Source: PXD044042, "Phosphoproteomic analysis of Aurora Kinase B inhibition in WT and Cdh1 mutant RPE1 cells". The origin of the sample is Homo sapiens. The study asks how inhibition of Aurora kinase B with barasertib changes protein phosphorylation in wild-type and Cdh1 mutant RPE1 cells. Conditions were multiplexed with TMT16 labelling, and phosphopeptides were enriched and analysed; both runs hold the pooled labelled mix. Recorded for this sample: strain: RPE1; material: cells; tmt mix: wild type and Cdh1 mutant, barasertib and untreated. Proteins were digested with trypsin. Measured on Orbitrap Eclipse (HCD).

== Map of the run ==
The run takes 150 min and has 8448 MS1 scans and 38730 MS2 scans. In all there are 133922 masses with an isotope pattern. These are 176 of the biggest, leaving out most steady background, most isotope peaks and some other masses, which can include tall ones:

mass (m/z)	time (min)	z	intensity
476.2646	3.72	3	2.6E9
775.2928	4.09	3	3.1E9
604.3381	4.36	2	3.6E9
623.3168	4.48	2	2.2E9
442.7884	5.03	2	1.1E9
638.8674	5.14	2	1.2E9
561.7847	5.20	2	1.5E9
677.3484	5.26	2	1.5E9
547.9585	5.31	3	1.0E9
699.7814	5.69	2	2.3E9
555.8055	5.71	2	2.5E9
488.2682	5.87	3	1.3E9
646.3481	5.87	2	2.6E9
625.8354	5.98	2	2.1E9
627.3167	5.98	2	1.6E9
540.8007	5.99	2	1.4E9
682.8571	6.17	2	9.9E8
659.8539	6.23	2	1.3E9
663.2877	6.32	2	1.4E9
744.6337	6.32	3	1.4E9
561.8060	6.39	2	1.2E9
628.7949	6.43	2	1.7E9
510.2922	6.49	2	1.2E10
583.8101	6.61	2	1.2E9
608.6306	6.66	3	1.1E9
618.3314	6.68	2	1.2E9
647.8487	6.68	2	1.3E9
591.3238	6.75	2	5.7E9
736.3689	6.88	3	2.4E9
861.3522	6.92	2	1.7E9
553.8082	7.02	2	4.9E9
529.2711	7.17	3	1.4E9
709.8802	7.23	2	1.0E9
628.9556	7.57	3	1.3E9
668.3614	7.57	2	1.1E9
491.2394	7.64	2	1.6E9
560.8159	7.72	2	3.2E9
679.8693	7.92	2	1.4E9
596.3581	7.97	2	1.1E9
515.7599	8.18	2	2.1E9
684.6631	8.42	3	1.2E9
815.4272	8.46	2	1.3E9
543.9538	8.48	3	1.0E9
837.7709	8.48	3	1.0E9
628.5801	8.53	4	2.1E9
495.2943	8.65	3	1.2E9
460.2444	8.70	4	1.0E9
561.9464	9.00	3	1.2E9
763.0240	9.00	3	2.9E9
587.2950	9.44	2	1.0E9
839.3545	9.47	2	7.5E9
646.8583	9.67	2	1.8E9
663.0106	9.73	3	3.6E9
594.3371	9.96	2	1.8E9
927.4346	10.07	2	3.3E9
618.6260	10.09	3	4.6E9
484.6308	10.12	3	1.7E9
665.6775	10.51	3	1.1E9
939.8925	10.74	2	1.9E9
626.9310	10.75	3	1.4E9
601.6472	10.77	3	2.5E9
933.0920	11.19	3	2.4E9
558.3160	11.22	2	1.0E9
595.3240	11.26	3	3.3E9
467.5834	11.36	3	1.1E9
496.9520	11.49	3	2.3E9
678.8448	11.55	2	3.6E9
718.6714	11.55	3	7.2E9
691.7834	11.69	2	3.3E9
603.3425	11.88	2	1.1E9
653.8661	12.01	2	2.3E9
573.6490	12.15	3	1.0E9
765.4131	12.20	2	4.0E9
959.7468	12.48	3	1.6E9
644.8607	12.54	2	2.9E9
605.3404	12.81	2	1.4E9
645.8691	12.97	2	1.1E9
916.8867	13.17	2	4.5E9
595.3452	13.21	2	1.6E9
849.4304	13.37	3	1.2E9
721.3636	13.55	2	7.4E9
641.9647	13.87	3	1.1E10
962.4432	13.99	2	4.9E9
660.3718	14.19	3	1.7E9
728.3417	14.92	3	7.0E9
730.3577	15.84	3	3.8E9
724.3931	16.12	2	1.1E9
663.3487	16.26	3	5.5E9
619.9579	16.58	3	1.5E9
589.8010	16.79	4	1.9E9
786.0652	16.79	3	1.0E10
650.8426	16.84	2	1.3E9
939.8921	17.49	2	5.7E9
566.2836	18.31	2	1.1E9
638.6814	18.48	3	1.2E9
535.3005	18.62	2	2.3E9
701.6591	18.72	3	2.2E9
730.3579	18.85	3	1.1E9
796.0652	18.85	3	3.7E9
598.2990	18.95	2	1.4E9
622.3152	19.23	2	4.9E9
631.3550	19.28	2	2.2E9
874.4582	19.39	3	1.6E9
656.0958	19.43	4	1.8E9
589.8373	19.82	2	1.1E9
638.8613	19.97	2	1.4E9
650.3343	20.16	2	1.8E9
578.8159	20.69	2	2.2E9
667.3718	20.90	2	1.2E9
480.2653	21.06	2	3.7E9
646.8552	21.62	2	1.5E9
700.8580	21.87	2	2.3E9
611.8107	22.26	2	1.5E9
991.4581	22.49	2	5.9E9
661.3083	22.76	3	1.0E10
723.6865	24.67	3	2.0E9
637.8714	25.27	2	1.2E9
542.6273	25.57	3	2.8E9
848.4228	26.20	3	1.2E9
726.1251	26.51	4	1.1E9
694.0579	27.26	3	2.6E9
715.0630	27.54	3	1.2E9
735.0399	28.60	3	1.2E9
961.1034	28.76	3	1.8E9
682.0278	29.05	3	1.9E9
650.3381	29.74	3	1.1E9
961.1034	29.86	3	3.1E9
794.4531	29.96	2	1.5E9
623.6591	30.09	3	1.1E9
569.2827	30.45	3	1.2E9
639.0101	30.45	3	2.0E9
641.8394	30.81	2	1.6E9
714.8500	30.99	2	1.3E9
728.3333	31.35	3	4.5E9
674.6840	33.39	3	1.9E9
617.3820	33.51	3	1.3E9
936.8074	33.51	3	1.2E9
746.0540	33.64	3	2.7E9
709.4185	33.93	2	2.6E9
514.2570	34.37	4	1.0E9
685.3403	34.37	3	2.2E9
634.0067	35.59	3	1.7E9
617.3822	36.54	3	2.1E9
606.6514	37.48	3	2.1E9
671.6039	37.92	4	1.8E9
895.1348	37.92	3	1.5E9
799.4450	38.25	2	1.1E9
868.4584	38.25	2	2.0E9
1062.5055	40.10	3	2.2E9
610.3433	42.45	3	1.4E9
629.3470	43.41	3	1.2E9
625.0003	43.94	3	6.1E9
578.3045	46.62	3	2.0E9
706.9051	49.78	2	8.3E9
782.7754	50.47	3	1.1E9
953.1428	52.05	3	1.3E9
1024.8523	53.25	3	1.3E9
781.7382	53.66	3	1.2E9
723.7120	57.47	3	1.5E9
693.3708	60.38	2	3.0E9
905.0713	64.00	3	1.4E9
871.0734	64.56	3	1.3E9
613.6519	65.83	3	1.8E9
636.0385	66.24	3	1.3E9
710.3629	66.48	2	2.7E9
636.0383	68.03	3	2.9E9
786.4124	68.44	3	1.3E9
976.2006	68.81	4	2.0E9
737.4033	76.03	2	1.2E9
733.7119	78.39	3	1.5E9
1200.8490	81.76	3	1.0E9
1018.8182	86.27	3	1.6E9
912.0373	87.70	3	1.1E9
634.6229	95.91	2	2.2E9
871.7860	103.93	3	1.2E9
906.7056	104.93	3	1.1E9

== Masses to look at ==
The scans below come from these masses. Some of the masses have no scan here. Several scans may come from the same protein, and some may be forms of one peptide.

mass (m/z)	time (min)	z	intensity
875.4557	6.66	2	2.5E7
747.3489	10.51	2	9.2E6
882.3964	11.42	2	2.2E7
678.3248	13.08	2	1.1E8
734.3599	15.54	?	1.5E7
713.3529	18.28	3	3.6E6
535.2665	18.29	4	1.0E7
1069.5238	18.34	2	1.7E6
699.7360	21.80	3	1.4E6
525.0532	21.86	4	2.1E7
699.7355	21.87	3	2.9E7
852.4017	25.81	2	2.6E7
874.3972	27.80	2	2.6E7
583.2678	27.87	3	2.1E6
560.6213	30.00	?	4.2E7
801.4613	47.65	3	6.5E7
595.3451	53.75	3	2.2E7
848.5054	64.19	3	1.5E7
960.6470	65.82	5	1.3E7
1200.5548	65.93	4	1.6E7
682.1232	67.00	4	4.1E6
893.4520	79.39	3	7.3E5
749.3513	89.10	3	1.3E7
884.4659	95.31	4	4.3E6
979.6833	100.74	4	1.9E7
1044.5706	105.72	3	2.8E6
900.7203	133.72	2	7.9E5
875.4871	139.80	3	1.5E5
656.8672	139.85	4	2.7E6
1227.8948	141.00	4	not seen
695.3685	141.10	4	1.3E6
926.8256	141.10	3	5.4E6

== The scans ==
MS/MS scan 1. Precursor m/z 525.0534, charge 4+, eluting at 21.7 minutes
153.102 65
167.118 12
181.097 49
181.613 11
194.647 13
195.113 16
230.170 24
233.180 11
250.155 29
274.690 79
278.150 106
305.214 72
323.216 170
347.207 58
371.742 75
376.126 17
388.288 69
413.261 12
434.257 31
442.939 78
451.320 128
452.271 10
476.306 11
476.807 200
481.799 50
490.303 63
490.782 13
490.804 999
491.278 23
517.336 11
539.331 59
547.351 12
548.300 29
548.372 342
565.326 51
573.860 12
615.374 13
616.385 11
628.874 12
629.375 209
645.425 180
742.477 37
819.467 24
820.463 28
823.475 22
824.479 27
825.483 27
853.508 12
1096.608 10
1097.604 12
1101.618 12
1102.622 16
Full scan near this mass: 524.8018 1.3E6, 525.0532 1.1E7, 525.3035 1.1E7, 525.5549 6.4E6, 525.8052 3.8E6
Suggested sequence: [TMTpro]-EGGK[TMTpro]PPT[Phospho]PPPK[TMTpro]
Reliability: confident, 99%
Assignments: int(PP-CO) = 167.118, int(PP) = 195.113, y2++ = 274.690, whole tag = 305.214, y3++ = 323.216, y4++ = 371.742, int(PPT[Phospho]) = 376.126, y5-H3PO4++ = 413.261, b1+ = 434.257, y1+ = 451.320, b4-H2O++ = 481.799, b4++ = 490.804, b2+ = 491.278, b5++ = 539.331, int(GGK[TMTpro]) = 547.351, b3+ = 548.300, y2+ = 548.372, b7-H3PO4++ = 629.375, y3+ = 645.425, y4+ = 742.477, y10-H2O++ = 823.475

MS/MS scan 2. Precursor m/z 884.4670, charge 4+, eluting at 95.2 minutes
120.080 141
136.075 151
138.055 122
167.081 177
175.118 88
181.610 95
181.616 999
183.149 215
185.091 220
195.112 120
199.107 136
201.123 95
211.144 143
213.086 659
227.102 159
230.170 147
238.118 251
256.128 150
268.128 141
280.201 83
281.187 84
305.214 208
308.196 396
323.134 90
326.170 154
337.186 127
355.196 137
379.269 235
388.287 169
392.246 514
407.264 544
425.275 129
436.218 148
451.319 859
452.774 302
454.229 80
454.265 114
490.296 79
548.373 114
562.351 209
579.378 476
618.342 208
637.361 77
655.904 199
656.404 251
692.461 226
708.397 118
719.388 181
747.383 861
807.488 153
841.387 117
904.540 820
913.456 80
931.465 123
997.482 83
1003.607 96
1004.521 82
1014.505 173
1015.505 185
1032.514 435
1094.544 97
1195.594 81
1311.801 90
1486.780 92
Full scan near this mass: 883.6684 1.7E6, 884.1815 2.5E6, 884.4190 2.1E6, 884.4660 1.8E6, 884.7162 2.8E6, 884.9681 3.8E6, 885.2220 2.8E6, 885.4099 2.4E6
Suggested sequence: [TMTpro]-SPEEPSTPGTVVSSPSIST[Phospho]PPIVPDIQK[TMTpro]
Reliability: unlikely, 30%
Other candidates: [TMTpro]-SPEEPSTPGTVVSS[Phospho]PSISTPPIVPDIQK[TMTpro] - unlikely, 20%; [TMTpro]-SPEEPSTPGT[Phospho]VVSSPSISTPPIVPDIQK[TMTpro] - unlikely, 15%; [TMTpro]-SPEEPSTPGTVVSSPSIS[Phospho]TPPIVPDIQK[TMTpro] - unlikely, 15%; another sequence or form - unlikely, 20%
Positional isomers that this scan does not fully resolve.
Assignments, taking the likeliest candidate: int(PS-H2O) = 167.081, int(PI-CO) = 183.149, int(PS) = 185.091, int(PP) = 195.112, int(TP) = 199.107, int(TV) = 201.123, int(PI) = 211.144, int(PD) = 213.086, int(PE) = 227.102, int(TPG-H2O) = 238.118, int(TPG) = 256.128, whole tag = 305.214, int(PPI) = 308.196, int(PDI) = 326.170, int(PGTV) = 355.196, b1+ = 392.246, int(PPIV) = 407.264, y1+ = 451.319, y5++ = 452.774, int(PDIQ) = 454.229, int(PGTVV) = 454.265, y2-NH3+ = 562.351, y2+ = 579.378, b3+ = 618.342, y9++ = 655.904, y9++ M+1 = 656.404, y3+ = 692.461, a4+ = 719.388, b4+ = 747.383, y4+ = 807.488, y5+ = 904.540, b6-H2O+ = 913.456, b6+ = 931.465, y6+ = 1003.607, a7+ = 1004.521, b7-H2O+ = 1014.505, b7-H2O+ M+1 = 1015.505, b7+ = 1032.514

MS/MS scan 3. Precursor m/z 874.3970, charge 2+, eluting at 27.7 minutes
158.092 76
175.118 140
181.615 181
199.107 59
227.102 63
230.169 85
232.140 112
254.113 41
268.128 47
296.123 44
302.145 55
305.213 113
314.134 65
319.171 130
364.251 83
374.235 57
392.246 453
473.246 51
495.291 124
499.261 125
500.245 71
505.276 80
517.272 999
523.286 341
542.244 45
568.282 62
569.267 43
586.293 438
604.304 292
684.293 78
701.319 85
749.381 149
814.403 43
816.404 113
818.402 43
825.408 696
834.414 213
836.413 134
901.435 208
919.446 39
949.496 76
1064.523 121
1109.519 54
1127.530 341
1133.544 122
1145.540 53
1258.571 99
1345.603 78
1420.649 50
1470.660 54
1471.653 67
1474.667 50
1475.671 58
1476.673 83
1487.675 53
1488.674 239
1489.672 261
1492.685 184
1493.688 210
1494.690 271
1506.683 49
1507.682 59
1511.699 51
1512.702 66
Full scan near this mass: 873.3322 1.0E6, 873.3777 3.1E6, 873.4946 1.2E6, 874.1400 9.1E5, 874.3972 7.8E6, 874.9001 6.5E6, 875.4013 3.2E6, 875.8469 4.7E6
Suggested sequence: [TMTpro]-SMPESLDS[Phospho]PTSGR
Reliability: confident, 99%
Assignments: y1-NH3+ = 158.092, y1+ = 175.118, int(PT) = 199.107, int(PE) = 227.102, y2+ = 232.140, int(PES-H2O) = 296.123, y3-NH3+ = 302.145, whole tag = 305.213, int(PES) = 314.134, y3+ = 319.171, a1+ = 364.251, b1+ = 392.246, a2+ = 495.291, y5-H2O+ = 499.261, y5-NH3+ = 500.245, b2-H2O+ = 505.276, y5+ = 517.272, b2+ = 523.286, int(PESLD) = 542.244, y6-H3PO4+ = 586.293, y7-H3PO4+ = 701.319, b4+ = 749.381, y8-H3PO4+ = 814.403, b5-H2O+ = 818.402, precursor-H3PO4++ = 825.408, b5+ = 836.413, y9-H3PO4+ = 901.435, b6+ = 949.496, b7+ = 1064.523, y11-H3PO4+ = 1127.530, b8-H3PO4+ = 1133.544, y12-H3PO4+ = 1258.571

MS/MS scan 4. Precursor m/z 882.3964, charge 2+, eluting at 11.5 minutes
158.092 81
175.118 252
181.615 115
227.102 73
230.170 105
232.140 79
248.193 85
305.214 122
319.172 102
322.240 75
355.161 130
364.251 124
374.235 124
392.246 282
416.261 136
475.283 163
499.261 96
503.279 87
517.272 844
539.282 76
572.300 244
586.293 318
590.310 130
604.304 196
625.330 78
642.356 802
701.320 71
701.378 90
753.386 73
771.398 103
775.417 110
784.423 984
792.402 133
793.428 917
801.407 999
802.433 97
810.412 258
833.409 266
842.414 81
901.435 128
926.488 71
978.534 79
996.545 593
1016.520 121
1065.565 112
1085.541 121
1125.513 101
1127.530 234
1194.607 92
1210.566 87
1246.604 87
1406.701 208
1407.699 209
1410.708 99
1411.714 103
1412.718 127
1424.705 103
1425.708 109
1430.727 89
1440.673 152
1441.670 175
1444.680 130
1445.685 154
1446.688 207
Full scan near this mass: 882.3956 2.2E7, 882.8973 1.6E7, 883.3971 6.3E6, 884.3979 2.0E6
Relative to scan 3, the neutral mass is about 16.00 Da heavier. Shared peaks include that scan's b1+, y1+, y2+, y3+ and y5+. Moved by the same mass: scan 3's b2+ to 539.282.
Suggested sequence: [TMTpro]-SM[Oxidation]PESLDS[Phospho]PTSGR
Reliability: probable, 85%
Other candidates: [TMTpro]-SM[Oxidation]PES[Phospho]LDSPTSGR - unlikely, 15%
Positional isomers that this scan does not fully resolve.
Assignments, taking the likeliest candidate: y1-NH3+ = 158.092, y1+ = 175.118, y2+ = 232.140, whole tag = 305.214, y3+ = 319.172, a1+ = 364.251, b1+ = 392.246, b2-CH4SO+ = 475.283, y5-H2O+ = 499.261, y5+ = 517.272, b2+ = 539.282, y6-H3PO4+ = 586.293, y7-H3PO4+ = 701.320, b4-CH4SO+ = 701.378, precursor-H3PO4++ = 833.409, y9-H3PO4+ = 901.435, b7-CH4SO+ = 1016.520, y11-H3PO4+ = 1127.530, b9-H3PO4+ = 1246.604

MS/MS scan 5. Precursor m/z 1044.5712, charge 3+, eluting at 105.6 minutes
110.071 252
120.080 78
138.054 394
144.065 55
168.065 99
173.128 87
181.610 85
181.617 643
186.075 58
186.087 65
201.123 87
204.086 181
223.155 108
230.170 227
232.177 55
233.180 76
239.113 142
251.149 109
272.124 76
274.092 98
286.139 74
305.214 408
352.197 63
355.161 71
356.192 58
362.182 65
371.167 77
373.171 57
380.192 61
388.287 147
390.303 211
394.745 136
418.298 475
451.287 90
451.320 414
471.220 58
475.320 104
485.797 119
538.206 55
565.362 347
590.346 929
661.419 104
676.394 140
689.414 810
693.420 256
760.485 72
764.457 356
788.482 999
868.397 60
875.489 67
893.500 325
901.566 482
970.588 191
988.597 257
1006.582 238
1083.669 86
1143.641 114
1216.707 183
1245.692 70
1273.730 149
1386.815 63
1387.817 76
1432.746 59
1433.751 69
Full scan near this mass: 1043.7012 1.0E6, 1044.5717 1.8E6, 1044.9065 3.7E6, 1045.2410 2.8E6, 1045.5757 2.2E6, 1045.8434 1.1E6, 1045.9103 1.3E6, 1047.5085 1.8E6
Suggested sequence: [TMTpro]-IGDVVLSIDGINAQGMTHLEAQNK[TMTpro]
Reliability: confident, 99%
Assignments: H immonium = 110.071, int(LS-CO) = 173.128, int(NA) = 186.087, int(LS) = 201.123, int(HL-CO) = 223.155, int(TH) = 239.113, int(HL) = 251.149, int(GDV) = 272.124, int(IDG) = 286.139, whole tag = 305.214, int(THL) = 352.197, int(GINA) = 356.192, int(HLE-H2O) = 362.182, int(NAQG) = 371.167, int(SIDG) = 373.171, int(HLE) = 380.192, a1+ = 390.303, b1+ = 418.298, y1+ = 451.320, b2+ = 475.320, y2+ = 565.362, b3+ = 590.346, a4+ = 661.419, y3-NH3+ = 676.394, b4+ = 689.414, y3+ = 693.420, a5+ = 760.485, y4+ = 764.457, b5+ = 788.482, y5-H2O+ = 875.489, y5+ = 893.500, b6+ = 901.566, b7-H2O+ = 970.588, b7+ = 988.597, y6+ = 1006.582, b8-H2O+ = 1083.669, y7+ = 1143.641, b9+ = 1216.707, b10+ = 1273.730, b11+ = 1386.815, b11+ M+1 = 1387.817, y10+ = 1432.746, y10+ M+1 = 1433.751

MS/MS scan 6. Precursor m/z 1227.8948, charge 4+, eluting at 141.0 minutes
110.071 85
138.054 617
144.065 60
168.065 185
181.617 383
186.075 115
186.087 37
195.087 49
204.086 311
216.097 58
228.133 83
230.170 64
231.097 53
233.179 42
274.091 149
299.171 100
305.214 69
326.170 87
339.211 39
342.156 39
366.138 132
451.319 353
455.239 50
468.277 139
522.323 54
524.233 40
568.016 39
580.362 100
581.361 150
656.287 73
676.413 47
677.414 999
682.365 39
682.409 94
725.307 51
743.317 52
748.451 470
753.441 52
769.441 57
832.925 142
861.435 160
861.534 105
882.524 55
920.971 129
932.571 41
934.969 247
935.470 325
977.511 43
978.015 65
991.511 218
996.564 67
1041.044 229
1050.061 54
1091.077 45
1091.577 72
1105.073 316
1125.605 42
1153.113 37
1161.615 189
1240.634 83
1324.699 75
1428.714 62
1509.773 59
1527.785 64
Suggested sequence: [TMTpro]-YITSLNEDSTVHGFLVQLPLDSENSINTEEVINAIAPEK[TMTpro]
Reliability: confident, 99%
Assignments: H immonium = 110.071, int(NA) = 186.087, int(HG) = 195.087, int(NT) = 216.097, int(LN) = 228.133, int(TE) = 231.097, int(INA) = 299.171, whole tag = 305.214, int(PLD) = 326.170, y3++ = 339.211, int(HGF) = 342.156, y1+ = 451.319, int(HGFL) = 455.239, b1+ = 468.277, y2+ = 580.362, b2+ = 581.361, int(PLDSEN) = 656.287, y3+ = 677.414, b3+ = 682.409, y4+ = 748.451, b4+ = 769.441, b12++ = 832.925, b13++ = 861.435, y5+ = 861.534, b5+ = 882.524, y6+ = 932.571, b14++ = 934.969, b14++ M+1 = 935.470, b15++ = 991.511, b6+ = 996.564, b16++ = 1041.044, b17++ = 1105.073, b7+ = 1125.605, b18-NH3++ = 1153.113, b18++ = 1161.615, b8+ = 1240.634, b10+ = 1428.714, b11-H2O+ = 1509.773, b11+ = 1527.785

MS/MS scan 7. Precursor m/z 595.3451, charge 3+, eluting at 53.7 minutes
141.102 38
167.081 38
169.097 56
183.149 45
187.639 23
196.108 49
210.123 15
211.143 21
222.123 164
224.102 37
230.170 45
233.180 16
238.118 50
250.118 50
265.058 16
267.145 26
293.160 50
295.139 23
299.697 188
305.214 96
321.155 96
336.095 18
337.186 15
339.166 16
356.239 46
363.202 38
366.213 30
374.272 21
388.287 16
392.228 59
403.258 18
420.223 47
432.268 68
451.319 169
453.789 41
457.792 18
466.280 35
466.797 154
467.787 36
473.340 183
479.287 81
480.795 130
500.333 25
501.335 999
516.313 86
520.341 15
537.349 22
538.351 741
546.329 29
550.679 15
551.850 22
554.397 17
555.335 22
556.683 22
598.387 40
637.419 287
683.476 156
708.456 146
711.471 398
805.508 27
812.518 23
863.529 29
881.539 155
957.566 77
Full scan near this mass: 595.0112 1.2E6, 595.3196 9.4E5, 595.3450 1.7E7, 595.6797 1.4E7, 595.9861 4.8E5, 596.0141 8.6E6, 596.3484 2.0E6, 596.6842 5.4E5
Suggested sequence: [TMTpro]-PVPITS[Phospho]PAVSK[TMTpro]
Reliability: confident, 98%
Assignments: int(PA-CO) = 141.102, int(PA) = 169.097, int(PI-CO) = 183.149, int(PI) = 211.143, int(S[Phospho]P) = 265.058, whole tag = 305.214, int(S[Phospho]PA) = 336.095, a1+ = 374.272, y5++ = 403.258, y1+ = 451.319, a2+ = 473.340, b2+ = 501.335, y2-H2O+ = 520.341, y2+ = 538.351, b3+ = 598.387, y3+ = 637.419, a4+ = 683.476, y4+ = 708.456, b4+ = 711.471, y5+ = 805.508, b5+ = 812.518, b6-H3PO4+ = 881.539

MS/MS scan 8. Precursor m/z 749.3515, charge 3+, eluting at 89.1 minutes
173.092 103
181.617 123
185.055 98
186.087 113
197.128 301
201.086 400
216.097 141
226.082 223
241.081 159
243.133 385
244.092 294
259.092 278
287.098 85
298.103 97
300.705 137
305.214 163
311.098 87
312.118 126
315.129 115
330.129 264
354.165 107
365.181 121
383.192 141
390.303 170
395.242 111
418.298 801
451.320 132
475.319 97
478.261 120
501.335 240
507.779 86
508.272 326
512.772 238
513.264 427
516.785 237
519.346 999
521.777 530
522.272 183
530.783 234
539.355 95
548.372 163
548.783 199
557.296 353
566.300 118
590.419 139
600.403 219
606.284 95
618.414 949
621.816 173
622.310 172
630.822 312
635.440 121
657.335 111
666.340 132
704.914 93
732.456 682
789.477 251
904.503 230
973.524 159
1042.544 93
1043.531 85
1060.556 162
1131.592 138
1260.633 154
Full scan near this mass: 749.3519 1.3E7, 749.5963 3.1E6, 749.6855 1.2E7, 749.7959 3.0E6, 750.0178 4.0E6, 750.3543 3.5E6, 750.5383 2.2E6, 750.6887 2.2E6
Suggested sequence: [TMTpro]-ITVNGDS[Phospho]SAEAEELANEI
Reliability: likely, 80%
Other candidates: [TMTpro]-ITVNGDSS[Phospho]AEAEELANEI - unlikely, 20%
Positional isomers that this scan does not fully resolve.
Assignments, taking the likeliest candidate: y2-H2O+ = 243.133, int(NGD) = 287.098, whole tag = 305.214, int(EAE-H2O) = 312.118, int(ANE) = 315.129, int(EAE) = 330.129, a1+ = 390.303, b1+ = 418.298, b2-H2O+ = 501.335, b2+ = 519.346, a3+ = 590.419, b3-H2O+ = 600.403, b3+ = 618.414, b4+ = 732.456, b5+ = 789.477, b6+ = 904.503, b7-H3PO4+ = 973.524, b8-H3PO4+ = 1060.556, b9-H3PO4+ = 1131.592, b10-H3PO4+ = 1260.633

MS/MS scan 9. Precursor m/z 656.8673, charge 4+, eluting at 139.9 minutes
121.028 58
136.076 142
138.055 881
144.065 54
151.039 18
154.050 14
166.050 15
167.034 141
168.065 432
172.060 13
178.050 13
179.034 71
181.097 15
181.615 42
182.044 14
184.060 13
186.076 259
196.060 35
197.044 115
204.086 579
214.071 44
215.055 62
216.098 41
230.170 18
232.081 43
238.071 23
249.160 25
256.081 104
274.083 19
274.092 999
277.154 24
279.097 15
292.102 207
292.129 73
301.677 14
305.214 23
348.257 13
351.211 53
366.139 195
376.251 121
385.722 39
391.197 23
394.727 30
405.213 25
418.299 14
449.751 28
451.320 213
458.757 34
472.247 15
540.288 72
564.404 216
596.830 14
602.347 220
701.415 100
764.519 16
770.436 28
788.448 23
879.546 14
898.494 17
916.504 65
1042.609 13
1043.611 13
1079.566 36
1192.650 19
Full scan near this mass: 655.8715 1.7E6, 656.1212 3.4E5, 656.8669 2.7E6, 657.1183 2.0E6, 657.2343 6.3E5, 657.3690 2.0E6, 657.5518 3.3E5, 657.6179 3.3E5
Suggested sequence: [TMTpro]-APEVSQYIYQVYDSILK[TMTpro]
Reliability: confident, 99%
Assignments: Y immonium = 136.076, whole tag = 305.214, a1+ = 348.257, b1+ = 376.251, y1+ = 451.320, y2+ = 564.404, b3+ = 602.347, b4+ = 701.415, y4+ = 764.519, b5-H2O+ = 770.436, b5+ = 788.448, y5+ = 879.546, b6-H2O+ = 898.494, b6+ = 916.504, y6+ = 1042.609, y6+ M+1 = 1043.611, b7+ = 1079.566, b8+ = 1192.650

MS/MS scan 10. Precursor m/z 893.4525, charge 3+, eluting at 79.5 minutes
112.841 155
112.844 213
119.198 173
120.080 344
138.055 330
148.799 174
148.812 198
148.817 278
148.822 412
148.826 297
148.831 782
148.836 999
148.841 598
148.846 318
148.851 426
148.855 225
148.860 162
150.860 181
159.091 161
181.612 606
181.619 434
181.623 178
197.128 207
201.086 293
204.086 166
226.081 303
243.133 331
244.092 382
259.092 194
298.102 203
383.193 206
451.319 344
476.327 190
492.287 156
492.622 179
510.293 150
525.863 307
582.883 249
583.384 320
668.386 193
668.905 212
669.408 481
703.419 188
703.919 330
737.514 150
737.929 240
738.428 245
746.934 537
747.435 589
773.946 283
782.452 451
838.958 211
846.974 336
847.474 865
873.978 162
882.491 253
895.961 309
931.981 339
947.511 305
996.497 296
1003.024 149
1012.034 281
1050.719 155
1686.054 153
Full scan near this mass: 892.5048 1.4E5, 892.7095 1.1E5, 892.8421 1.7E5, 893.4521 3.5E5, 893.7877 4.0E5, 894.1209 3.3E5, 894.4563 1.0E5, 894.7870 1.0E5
Suggested sequence: [TMTpro]-K[TMTpro]ITVNGDS[Phospho]SAEAEELANEI
Reliability: probable, 90%
Other candidates: [TMTpro]-K[TMTpro]ITVNGDSS[Phospho]AEAEELANEI - unlikely, 10%
Positional isomers that this scan does not fully resolve.
Assignments, taking the likeliest candidate: y2-H2O+ = 243.133, b3++ = 476.327, b4++ = 525.863, b5++ = 582.883, b5++ M+1 = 583.384, b7++ = 668.905, b8-H3PO4++ = 703.419, b1+ = 737.514, b9-H3PO4++ = 746.934, b9-H3PO4++ M+1 = 747.435, b10-H3PO4++ = 782.452, b11-H3PO4++ = 846.974, b12-H3PO4++ = 882.491, b11++ = 895.961, b4+ = 1050.719

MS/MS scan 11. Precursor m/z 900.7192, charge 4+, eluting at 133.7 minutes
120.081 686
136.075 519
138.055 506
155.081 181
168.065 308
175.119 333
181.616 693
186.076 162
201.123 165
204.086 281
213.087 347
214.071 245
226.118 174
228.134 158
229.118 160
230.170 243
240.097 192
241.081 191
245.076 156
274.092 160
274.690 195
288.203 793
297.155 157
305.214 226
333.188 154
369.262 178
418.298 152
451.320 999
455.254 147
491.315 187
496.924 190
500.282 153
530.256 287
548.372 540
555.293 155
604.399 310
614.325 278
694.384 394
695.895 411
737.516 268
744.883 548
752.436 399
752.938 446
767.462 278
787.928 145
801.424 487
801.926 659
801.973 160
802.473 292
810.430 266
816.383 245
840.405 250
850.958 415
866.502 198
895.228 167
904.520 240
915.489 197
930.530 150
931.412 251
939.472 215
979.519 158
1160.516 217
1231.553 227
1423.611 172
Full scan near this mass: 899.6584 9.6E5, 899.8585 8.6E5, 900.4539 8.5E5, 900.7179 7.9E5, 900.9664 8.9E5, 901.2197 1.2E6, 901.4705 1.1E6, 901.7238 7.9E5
Suggested sequence: [TMTpro]-K[TMTpro]PS[Phospho]ETQELVQQVLSLATQDSDNPDLR
Reliability: likely, 65%
Other candidates: [TMTpro]-K[TMTpro]PSET[Phospho]QELVQQVLSLATQDSDNPDLR - unlikely, 25%
Positional isomers that this scan does not fully resolve.
Assignments, taking the likeliest candidate: y1+ = 175.119, y2+ = 288.203, whole tag = 305.214, b1++ = 369.262, y4+ = 500.282, y5+ = 614.325, b7-H3PO4++ = 695.895, b1+ = 737.516, b7++ = 744.883, b8-H3PO4++ = 752.436, b8-H3PO4++ M+1 = 752.938, b8++ = 801.424, b8++ M+1 = 801.926, b9-H3PO4++ = 801.973, b9-H3PO4++ M+1 = 802.473, y7+ = 816.383, b9++ = 850.958, y8+ = 931.412, y10+ = 1160.516, y11+ = 1231.553

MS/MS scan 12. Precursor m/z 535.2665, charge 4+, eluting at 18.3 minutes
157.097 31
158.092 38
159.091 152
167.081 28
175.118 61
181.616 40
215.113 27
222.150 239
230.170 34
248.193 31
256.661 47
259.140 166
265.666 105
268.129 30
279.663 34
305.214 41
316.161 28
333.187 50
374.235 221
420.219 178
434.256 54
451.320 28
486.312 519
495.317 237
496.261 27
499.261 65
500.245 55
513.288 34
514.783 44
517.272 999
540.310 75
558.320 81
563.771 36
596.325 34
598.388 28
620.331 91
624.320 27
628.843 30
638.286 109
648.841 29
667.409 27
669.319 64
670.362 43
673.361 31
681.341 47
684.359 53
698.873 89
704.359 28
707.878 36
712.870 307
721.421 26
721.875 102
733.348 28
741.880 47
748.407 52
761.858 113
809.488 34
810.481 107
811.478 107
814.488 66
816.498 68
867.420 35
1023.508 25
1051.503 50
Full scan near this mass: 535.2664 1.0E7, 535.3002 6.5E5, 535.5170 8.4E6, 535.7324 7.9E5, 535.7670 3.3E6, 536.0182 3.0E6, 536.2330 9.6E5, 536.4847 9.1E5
Suggested sequence: [TMTpro]-S[Phospho]PSWQRPNQGVPSTGR
Reliability: confident, 98%
Assignments: int(GV) = 157.097, y1-NH3+ = 158.092, W immonium = 159.091, y1+ = 175.118, y2-NH3+ = 215.113, y5++ = 259.140, whole tag = 305.214, y3-NH3+ = 316.161, y3+ = 333.187, y4+ = 420.219, int(QRPN) = 496.261, y5-H2O+ = 499.261, y5-NH3+ = 500.245, b6-H3PO4++ = 514.783, y5+ = 517.272, b3-H3PO4+ = 558.320, b6++ = 563.771, b8-H3PO4++ = 620.331, b3-H2O+ = 638.286, y12++ = 648.841, b8++ = 669.319, y7+ = 673.361, b9-H3PO4++ = 684.359, b10-H3PO4++ = 712.870, b9++ = 733.348, y13++ = 741.880, b10++ = 761.858

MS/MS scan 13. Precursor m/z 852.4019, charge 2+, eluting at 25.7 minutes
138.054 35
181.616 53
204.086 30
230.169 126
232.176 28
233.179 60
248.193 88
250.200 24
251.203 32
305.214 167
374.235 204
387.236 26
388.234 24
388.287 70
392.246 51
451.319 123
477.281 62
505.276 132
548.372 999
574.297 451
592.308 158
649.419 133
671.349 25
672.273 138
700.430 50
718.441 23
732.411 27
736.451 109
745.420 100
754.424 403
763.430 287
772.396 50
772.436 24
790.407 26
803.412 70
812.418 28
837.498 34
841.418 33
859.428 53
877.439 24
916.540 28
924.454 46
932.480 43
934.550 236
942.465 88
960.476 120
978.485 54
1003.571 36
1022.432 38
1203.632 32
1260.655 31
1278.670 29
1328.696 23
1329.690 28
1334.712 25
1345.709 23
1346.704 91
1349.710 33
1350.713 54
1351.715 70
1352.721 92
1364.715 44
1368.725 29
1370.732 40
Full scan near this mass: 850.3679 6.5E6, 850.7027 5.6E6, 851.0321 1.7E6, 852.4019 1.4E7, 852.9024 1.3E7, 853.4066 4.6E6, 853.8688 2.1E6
Suggested sequence: [TMTpro]-S[Phospho]MS[Phospho]PTSTPK[TMTpro]
Reliability: confident, 99%
Assignments: whole tag = 305.214, y1+ = 451.319, b2-H3PO4+ = 505.276, y2+ = 548.372, y3+ = 649.419, b3-H3PO4+ = 672.273, y4-H2O+ = 718.441, y4+ = 736.451, precursor-H3PO4++ = 803.412, y5+ = 837.498, y6-H2O+ = 916.540, y6+ = 934.550, y7-H3PO4+ = 1003.571

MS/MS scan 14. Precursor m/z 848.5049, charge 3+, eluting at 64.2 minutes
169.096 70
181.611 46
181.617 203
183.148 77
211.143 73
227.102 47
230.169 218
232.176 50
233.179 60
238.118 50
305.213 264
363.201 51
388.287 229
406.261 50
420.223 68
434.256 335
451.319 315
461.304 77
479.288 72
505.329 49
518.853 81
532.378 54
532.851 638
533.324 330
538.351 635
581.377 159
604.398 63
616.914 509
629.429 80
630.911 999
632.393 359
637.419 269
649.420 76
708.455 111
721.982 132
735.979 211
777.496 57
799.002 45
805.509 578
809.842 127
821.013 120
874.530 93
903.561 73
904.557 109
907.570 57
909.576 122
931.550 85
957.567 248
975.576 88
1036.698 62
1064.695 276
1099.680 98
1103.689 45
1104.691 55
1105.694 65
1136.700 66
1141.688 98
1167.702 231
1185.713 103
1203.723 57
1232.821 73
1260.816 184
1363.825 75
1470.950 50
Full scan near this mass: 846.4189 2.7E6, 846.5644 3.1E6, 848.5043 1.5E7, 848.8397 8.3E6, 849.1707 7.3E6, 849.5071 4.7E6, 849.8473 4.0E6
Against scan 7, the neutral mass is about 759.48 Da heavier. Recurring here: scan 7's y1+, y2+, y3+, y4+ and y5+. Shifted by that mass: scan 7's b2+ to 1260.816 (b6+ here), b4+ to 1470.950 (b8+ here).
Suggested sequence: [TMTpro]-EVVK[TMTpro]PVPITS[Phospho]PAVSK[TMTpro]
Reliability: likely, 80%
Other candidates: [TMTpro]-EVVK[TMTpro]PVPIT[Phospho]SPAVSK[TMTpro] - unlikely, 15%
Positional isomers that this scan does not fully resolve.
Assignments, taking the likeliest candidate: int(PA) = 169.096, int(PI-CO) = 183.148, int(PI) = 211.143, whole tag = 305.213, a1+ = 406.261, b1+ = 434.256, y1+ = 451.319, a2+ = 505.329, int(VK[TMTpro]) = 532.378, b4++ = 532.851, b2+ = 533.324, y2+ = 538.351, b5++ = 581.377, a3+ = 604.398, int(VK[TMTpro]P) = 629.429, b6++ = 630.911, b3+ = 632.393, y3+ = 637.419, y4+ = 708.455, b8++ = 735.979, b9-H2O++ = 777.496, y5+ = 805.509, b10-H3PO4++ = 821.013, y6-H3PO4+ = 874.530, y12-H3PO4++ = 907.570, y7-H3PO4+ = 975.576, a4+ = 1036.698, b4+ = 1064.695, y9-H3PO4+ = 1185.713, a6+ = 1232.821, b6+ = 1260.816, b8+ = 1470.950

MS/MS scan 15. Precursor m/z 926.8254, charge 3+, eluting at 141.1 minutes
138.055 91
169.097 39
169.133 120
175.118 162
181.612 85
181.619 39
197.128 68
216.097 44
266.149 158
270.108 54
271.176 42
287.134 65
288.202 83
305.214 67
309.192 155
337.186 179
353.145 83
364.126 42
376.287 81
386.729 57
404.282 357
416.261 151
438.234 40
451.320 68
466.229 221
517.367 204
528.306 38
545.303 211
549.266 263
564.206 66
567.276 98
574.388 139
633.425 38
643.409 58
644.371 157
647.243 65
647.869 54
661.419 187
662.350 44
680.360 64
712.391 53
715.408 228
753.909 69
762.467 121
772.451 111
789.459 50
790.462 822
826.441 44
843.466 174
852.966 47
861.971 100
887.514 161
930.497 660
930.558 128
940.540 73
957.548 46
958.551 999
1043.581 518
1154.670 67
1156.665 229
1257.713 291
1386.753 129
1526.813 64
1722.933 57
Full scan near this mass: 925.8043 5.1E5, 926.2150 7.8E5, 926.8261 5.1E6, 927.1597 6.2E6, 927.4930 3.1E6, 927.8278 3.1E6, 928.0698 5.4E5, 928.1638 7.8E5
Suggested sequence: [TMTpro]-VLGSEPAPVS[Phospho]AETLLSQAVEQLR
Reliability: confident, 99%
Assignments: int(PA) = 169.097, int(PV-CO) = 169.133, y1+ = 175.118, int(PV) = 197.128, int(SQ) = 216.097, int(PAP) = 266.149, y2-NH3+ = 271.176, int(SQA) = 287.134, y2+ = 288.202, whole tag = 305.214, int(PVS[Phospho]) = 364.126, a1+ = 376.287, b1+ = 404.282, y3+ = 416.261, b2+ = 517.367, y4+ = 545.303, int(PVS[Phospho]AE) = 564.206, b3+ = 574.388, a4+ = 633.425, b4-H2O+ = 643.409, y5+ = 644.371, b4+ = 661.419, y6+ = 715.408, a5+ = 762.467, b5-H2O+ = 772.451, b5+ = 790.462, y7-NH3+ = 826.441, y7+ = 843.466, y16-H3PO4++ = 861.971, b6+ = 887.514, y8+ = 930.497, a7+ = 930.558, b7-H2O+ = 940.540, b7+ = 958.551, y9+ = 1043.581, b9+ = 1154.670, y10+ = 1156.665, y11+ = 1257.713, y12+ = 1386.753, y14-H3PO4+ = 1526.813, y16-H3PO4+ = 1722.933

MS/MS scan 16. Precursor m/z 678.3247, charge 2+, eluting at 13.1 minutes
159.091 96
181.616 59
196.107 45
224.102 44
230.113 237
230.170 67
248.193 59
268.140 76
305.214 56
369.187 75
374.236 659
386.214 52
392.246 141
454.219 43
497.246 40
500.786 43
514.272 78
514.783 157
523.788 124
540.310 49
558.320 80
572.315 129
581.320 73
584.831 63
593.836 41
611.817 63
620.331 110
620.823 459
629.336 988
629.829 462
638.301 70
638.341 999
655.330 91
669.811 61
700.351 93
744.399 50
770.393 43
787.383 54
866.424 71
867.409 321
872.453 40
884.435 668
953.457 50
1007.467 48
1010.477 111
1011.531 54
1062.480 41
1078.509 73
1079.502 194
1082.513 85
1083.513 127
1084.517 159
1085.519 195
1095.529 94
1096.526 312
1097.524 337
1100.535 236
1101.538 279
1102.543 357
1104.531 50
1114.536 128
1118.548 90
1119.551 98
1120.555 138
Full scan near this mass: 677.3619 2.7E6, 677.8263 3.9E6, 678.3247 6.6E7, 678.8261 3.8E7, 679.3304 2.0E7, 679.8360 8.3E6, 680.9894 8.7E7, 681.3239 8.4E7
Suggested sequence: [TMTpro]-S[Phospho]PSWQRPN
Reliability: confident, 99%
Assignments: W immonium = 159.091, y2+ = 230.113, whole tag = 305.214, y3-NH3+ = 369.187, y3+ = 386.214, y4-NH3+ = 497.246, y4+ = 514.272, b6-H3PO4++ = 514.783, b3-H3PO4+ = 558.320, precursor-H3PO4++ = 629.336, int(PSWQR) = 655.330, precursor-NH3++ = 669.811, y5+ = 700.351, b4-H3PO4+ = 744.399, y6+ = 787.383, y7-H2O+ = 866.424, y7-NH3+ = 867.409, b5-H3PO4+ = 872.453, y7+ = 884.435

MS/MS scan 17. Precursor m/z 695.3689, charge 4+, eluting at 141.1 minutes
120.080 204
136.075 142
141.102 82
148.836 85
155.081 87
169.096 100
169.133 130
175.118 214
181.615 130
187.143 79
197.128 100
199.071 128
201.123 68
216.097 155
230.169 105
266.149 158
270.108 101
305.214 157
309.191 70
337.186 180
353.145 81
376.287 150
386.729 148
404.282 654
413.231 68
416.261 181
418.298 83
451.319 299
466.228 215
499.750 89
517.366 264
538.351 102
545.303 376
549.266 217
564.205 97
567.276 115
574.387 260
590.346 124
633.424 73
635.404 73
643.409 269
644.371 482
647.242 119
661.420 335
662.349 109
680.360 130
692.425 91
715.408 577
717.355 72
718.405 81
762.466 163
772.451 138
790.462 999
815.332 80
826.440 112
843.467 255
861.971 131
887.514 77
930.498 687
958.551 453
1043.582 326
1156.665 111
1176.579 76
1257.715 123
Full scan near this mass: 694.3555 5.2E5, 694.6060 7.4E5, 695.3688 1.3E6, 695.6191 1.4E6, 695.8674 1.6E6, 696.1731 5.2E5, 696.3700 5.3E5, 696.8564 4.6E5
Same neutral mass as scan 15, in a different charge state and at about the same time. The peaks in common include scan 15's y4+, y5+, y6+, y7+, y8+, y9+, y10+ and y11+.
Suggested sequence: [TMTpro]-VLGSEPAPVS[Phospho]AETLLSQAVEQLR
Reliability: probable, 95%
Assignments: int(PA-CO) = 141.102, int(PA) = 169.096, int(PV-CO) = 169.133, y1+ = 175.118, int(PV) = 197.128, int(LS) = 201.123, int(SQ) = 216.097, int(PAP) = 266.149, whole tag = 305.214, a1+ = 376.287, b1+ = 404.282, y7-H2O++ = 413.231, y3+ = 416.261, b2+ = 517.366, y4+ = 545.303, int(PVS[Phospho]AE) = 564.205, b3+ = 574.387, a4+ = 633.424, b4-H2O+ = 643.409, y5+ = 644.371, b4+ = 661.420, y6+ = 715.408, a5+ = 762.466, b5-H2O+ = 772.451, b5+ = 790.462, y7-NH3+ = 826.440, y7+ = 843.467, y16-H3PO4++ = 861.971, b6+ = 887.514, y8+ = 930.498, b7+ = 958.551, y9+ = 1043.582, y10+ = 1156.665, y11+ = 1257.715

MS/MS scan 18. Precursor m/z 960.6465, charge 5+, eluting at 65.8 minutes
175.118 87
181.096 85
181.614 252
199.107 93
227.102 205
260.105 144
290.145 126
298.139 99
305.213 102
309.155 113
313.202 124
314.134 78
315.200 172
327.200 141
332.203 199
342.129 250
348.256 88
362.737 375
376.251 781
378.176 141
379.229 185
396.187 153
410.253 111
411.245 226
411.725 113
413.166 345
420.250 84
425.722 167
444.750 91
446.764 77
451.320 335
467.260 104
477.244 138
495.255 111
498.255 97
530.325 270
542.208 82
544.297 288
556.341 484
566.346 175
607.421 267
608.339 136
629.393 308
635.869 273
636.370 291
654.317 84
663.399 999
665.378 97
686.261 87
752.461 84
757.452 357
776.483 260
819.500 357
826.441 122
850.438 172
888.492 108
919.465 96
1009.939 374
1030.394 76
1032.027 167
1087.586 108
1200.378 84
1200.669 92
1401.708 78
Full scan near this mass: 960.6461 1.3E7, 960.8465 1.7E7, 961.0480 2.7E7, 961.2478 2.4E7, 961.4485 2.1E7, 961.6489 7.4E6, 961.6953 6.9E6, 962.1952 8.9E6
Suggested sequence: [TMTpro]-APT[Phospho]PVSASSEVSPESQEDSETPAEEDSGSEQPPNSVLPDK[TMTpro]
Reliability: possible, 60%
Other candidates: another sequence or form - possible, 40%
Assignments: int(PAE) = 298.139, whole tag = 305.213, int(PPN) = 309.155, int(SPE) = 314.134, y3++ = 332.203, a1+ = 348.256, b1+ = 376.251, int(PPNS) = 396.187, y1+ = 451.320, int(PPNSV) = 495.255, int(PAEED) = 542.208, b3-H3PO4+ = 556.341, y2+ = 566.346, int(PPNSVL) = 608.339, y9++ = 635.869, y9++ M+1 = 636.370, b3+ = 654.317, y3+ = 663.399, int(PESQED) = 686.261, b5-H3PO4+ = 752.461, y4+ = 776.483, b5+ = 850.438, b6-H2O+ = 919.465

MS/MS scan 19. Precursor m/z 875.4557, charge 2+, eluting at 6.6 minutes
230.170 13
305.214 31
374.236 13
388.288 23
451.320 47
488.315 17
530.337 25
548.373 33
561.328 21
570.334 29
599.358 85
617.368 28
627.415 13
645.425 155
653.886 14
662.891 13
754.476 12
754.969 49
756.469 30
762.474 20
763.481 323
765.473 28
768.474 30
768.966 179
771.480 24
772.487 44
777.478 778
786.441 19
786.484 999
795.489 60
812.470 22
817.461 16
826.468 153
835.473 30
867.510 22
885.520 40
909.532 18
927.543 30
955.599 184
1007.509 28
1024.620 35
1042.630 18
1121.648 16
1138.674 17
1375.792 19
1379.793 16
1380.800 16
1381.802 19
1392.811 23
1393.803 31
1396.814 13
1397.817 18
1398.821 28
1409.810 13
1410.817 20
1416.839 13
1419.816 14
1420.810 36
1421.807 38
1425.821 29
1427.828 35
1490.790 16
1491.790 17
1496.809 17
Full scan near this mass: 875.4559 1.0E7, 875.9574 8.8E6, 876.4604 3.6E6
Suggested sequence: [TMTpro]-S[Phospho]RS[Phospho]PGRPPK[TMTpro]
Reliability: confident, 99%
Assignments: whole tag = 305.214, y1+ = 451.320, b2-H3PO4+ = 530.337, y2+ = 548.373, y3-H2O+ = 627.415, y3+ = 645.425, precursor-H3PO4++ = 826.468, y6+ = 955.599, b6-H3PO4+ = 1007.509, y7-H3PO4+ = 1024.620

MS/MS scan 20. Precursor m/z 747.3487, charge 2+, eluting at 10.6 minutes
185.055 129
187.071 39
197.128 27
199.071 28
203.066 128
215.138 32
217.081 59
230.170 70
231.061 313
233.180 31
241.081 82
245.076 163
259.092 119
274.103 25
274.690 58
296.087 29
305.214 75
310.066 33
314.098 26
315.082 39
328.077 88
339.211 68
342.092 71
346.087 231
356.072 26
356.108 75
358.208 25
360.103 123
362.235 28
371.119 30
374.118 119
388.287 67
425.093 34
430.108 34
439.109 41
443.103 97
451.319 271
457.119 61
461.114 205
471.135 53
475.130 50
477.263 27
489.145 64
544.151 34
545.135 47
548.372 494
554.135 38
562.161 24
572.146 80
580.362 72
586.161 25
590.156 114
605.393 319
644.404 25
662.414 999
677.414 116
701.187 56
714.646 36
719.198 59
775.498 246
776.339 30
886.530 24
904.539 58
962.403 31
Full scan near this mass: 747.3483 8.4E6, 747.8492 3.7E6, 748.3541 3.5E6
Suggested sequence: DDDDEEIGGPK[TMTpro]
Reliability: confident, 99%
Assignments: a2+ = 203.066, int(DE-CO) = 217.081, b2+ = 231.061, int(EE-H2O) = 241.081, int(DE) = 245.076, int(EE) = 259.092, whole tag = 305.214, b3-H2O+ = 328.077, int(DDE-H2O) = 342.092, b3+ = 346.087, int(DEE-H2O) = 356.108, int(DDE) = 360.103, int(DEE) = 374.118, b4-H2O+ = 443.103, y1+ = 451.319, b4+ = 461.114, int(DDDE) = 475.130, int(DDEE) = 489.145, y2+ = 548.372, a5+ = 562.161, b5-H2O+ = 572.146, b5+ = 590.156, y3+ = 605.393, y4-H2O+ = 644.404, y4+ = 662.414, b6-H2O+ = 701.187, b6+ = 719.198, y5+ = 775.498, y6-H2O+ = 886.530, y6+ = 904.539

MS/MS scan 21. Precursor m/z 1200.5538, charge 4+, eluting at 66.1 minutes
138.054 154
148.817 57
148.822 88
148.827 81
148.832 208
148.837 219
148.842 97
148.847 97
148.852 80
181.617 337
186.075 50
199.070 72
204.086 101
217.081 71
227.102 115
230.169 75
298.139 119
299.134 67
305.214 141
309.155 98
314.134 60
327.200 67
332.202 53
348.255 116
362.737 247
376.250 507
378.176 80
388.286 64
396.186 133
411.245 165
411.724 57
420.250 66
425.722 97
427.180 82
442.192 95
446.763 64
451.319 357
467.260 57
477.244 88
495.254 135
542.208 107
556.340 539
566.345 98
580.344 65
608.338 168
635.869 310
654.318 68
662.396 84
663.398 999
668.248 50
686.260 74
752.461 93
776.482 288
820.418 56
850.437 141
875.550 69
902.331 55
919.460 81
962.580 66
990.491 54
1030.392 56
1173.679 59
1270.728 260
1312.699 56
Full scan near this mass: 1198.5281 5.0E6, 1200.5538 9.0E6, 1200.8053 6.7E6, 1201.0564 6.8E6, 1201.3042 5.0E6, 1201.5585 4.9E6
Suggested sequence: [TMTpro]-APT[Phospho]PVSASSEVSPESQEDSETPAEEDSGSEQPPNSVLPDK[TMTpro]
Reliability: probable, 90%
Assignments: int(SE-H2O) = 199.070, int(SE) = 217.081, int(PE) = 227.102, int(PAE) = 298.139, int(PNS) = 299.134, whole tag = 305.214, int(PPN) = 309.155, int(SPE) = 314.134, y3++ = 332.202, a1+ = 348.255, b1+ = 376.250, int(PPNS) = 396.186, int(PAEE) = 427.180, int(PESQ) = 442.192, y1+ = 451.319, int(PPNSV) = 495.254, int(PAEED) = 542.208, b3-H3PO4+ = 556.340, y2+ = 566.345, int(PPNSVL) = 608.338, y9++ = 635.869, b3+ = 654.318, y3+ = 663.398, int(PESQED) = 686.260, b5-H3PO4+ = 752.461, y4+ = 776.482, b5+ = 850.437, y5+ = 875.550, b6-H2O+ = 919.460, y6+ = 962.580, b7-H2O+ = 990.491, y8+ = 1173.679, y9+ = 1270.728, b11-H3PO4+ = 1312.699

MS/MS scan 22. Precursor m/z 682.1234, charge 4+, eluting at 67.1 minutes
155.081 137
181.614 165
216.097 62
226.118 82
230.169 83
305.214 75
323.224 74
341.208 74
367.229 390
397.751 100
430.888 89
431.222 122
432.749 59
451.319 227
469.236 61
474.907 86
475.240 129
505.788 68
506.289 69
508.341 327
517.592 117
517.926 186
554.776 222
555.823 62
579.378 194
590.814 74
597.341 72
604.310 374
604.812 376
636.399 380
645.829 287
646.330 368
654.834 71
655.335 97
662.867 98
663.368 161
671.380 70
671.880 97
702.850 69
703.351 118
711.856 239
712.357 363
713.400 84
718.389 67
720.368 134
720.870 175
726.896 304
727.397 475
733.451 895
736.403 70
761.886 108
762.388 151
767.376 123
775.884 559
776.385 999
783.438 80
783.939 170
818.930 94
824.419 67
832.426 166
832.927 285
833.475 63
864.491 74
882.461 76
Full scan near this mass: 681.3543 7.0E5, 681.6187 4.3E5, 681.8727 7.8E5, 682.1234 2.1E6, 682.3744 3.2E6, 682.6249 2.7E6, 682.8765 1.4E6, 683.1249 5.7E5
Suggested sequence: [TMTpro]-RHT[Phospho]LSEVTNQLVVMPGAGK[TMTpro]
Reliability: probable, 95%
Assignments: int(PG) = 155.081, int(TN) = 216.097, int(PGA) = 226.118, whole tag = 305.214, b3-H3PO4++ = 341.208, y5++ = 367.229, b4-H3PO4++ = 397.751, y6++ = 432.749, y1+ = 451.319, b9+++ = 474.907, b9+++ M+1 = 475.240, b6-H3PO4++ = 505.788, b6-H3PO4++ M+1 = 506.289, y2+ = 508.341, b10+++ = 517.592, b10+++ M+1 = 517.926, b6++ = 554.776, y3+ = 579.378, b7++ = 604.310, b7++ M+1 = 604.812, y4+ = 636.399, b8-H2O++ = 645.829, b8-H2O++ M+1 = 646.330, b8++ = 654.834, b8++ M+1 = 655.335, b9-H3PO4++ = 662.867, b9-H2O++ = 702.850, b9-H2O++ M+1 = 703.351, b9++ = 711.856, b9++ M+1 = 712.357, b10-H3PO4++ = 726.896, b10-H3PO4++ M+1 = 727.397, y5+ = 733.451, b10-NH3++ = 767.376, b10++ = 775.884, b10++ M+1 = 776.385, b11-H3PO4++ = 783.438, b11++ = 832.426, b11++ M+1 = 832.927, y6+ = 864.491

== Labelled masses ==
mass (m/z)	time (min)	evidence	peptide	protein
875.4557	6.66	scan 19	[TMTpro]-S[Phospho]RS[Phospho]PGRPPK[TMTpro]	LBR
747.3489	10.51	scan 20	DDDDEEIGGPK[TMTpro]	NAA15
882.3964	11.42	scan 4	[TMTpro]-SM[Oxidation]PESLDS[Phospho]PTSGR (site uncertain)	PDLIM5
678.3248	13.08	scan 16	[TMTpro]-S[Phospho]PSWQRPN	PDLIM5
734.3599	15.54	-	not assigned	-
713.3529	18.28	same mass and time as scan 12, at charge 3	[TMTpro]-S[Phospho]PSWQRPNQGVPSTGR	PDLIM5
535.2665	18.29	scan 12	[TMTpro]-S[Phospho]PSWQRPNQGVPSTGR	PDLIM5
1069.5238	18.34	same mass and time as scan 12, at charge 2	[TMTpro]-S[Phospho]PSWQRPNQGVPSTGR	PDLIM5
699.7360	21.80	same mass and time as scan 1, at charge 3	[TMTpro]-EGGK[TMTpro]PPT[Phospho]PPPK[TMTpro]	PLEKHO2
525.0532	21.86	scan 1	[TMTpro]-EGGK[TMTpro]PPT[Phospho]PPPK[TMTpro]	PLEKHO2
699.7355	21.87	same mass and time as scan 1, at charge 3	[TMTpro]-EGGK[TMTpro]PPT[Phospho]PPPK[TMTpro]	PLEKHO2
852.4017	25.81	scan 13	[TMTpro]-S[Phospho]MS[Phospho]PTSTPK[TMTpro]	PCF11
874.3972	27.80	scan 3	[TMTpro]-SMPESLDS[Phospho]PTSGR	PDLIM5
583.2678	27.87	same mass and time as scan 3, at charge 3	[TMTpro]-SMPESLDS[Phospho]PTSGR	PDLIM5
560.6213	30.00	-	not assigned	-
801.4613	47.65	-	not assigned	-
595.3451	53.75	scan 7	[TMTpro]-PVPITS[Phospho]PAVSK[TMTpro]	PDLIM5
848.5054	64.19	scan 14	[TMTpro]-EVVK[TMTpro]PVPITS[Phospho]PAVSK[TMTpro] (site uncertain)	PDLIM5
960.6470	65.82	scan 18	[TMTpro]-APT[Phospho]PVSASSEVSPESQEDSETPAEEDSGSEQPPNSVLPDK[TMTpro] (uncertain)	PLEKHO2, if the peptide is right
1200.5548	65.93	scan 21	[TMTpro]-APT[Phospho]PVSASSEVSPESQEDSETPAEEDSGSEQPPNSVLPDK[TMTpro]	PLEKHO2
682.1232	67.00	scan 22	[TMTpro]-RHT[Phospho]LSEVTNQLVVMPGAGK[TMTpro]	SIK2
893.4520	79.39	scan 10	[TMTpro]-K[TMTpro]ITVNGDS[Phospho]SAEAEELANEI (site uncertain)	NAA15
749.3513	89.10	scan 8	[TMTpro]-ITVNGDS[Phospho]SAEAEELANEI (site uncertain)	NAA15
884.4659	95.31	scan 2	[TMTpro]-SPEEPSTPGTVVSSPSIST[Phospho]PPIVPDIQK[TMTpro] (only a guess)	PCF11, if the peptide is right
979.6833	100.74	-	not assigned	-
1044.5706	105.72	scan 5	[TMTpro]-IGDVVLSIDGINAQGMTHLEAQNK[TMTpro]	PDLIM5
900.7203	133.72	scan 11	[TMTpro]-K[TMTpro]PS[Phospho]ETQELVQQVLSLATQDSDNPDLR (site uncertain)	AP2B1
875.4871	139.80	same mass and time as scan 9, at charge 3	[TMTpro]-APEVSQYIYQVYDSILK[TMTpro]	AP2B1
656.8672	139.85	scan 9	[TMTpro]-APEVSQYIYQVYDSILK[TMTpro]	AP2B1
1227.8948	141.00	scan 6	[TMTpro]-YITSLNEDSTVHGFLVQLPLDSENSINTEEVINAIAPEK[TMTpro]	MTHFD1
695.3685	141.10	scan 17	[TMTpro]-VLGSEPAPVS[Phospho]AETLLSQAVEQLR	PLEKHO2
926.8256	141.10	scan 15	[TMTpro]-VLGSEPAPVS[Phospho]AETLLSQAVEQLR	PLEKHO2

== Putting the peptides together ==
- Scans 1, 15, 17 and 21: 3 peptides of Pleckstrin homology domain-containing family O member 2 (PLEKHO2, Q8TD55). These scans cover residues 230-269, 305-315 and 430-452 of its 490 residues. Scan 18 may belong here too.
- Scans 3, 4, 5, 7, 12, 14 and 16: 6 peptides of PDZ and LIM domain protein 5 (PDLIM5, Q96HC4). These scans cover residues 46-69, 102-116, 325-337 and 360-375 of its 596 residues.
- Scans 8, 10 and 20: 3 peptides of N-alpha-acetyltransferase 15, NatA auxiliary subunit (NAA15, Q9BXJ9). These scans cover residues 629-639 and 848-866 of its 866 residues.
- Scans 9 and 11: 2 peptides of AP-2 complex subunit beta (AP2B1, P63010). These scans cover residues 495-520 and 920-936 of its 937 residues.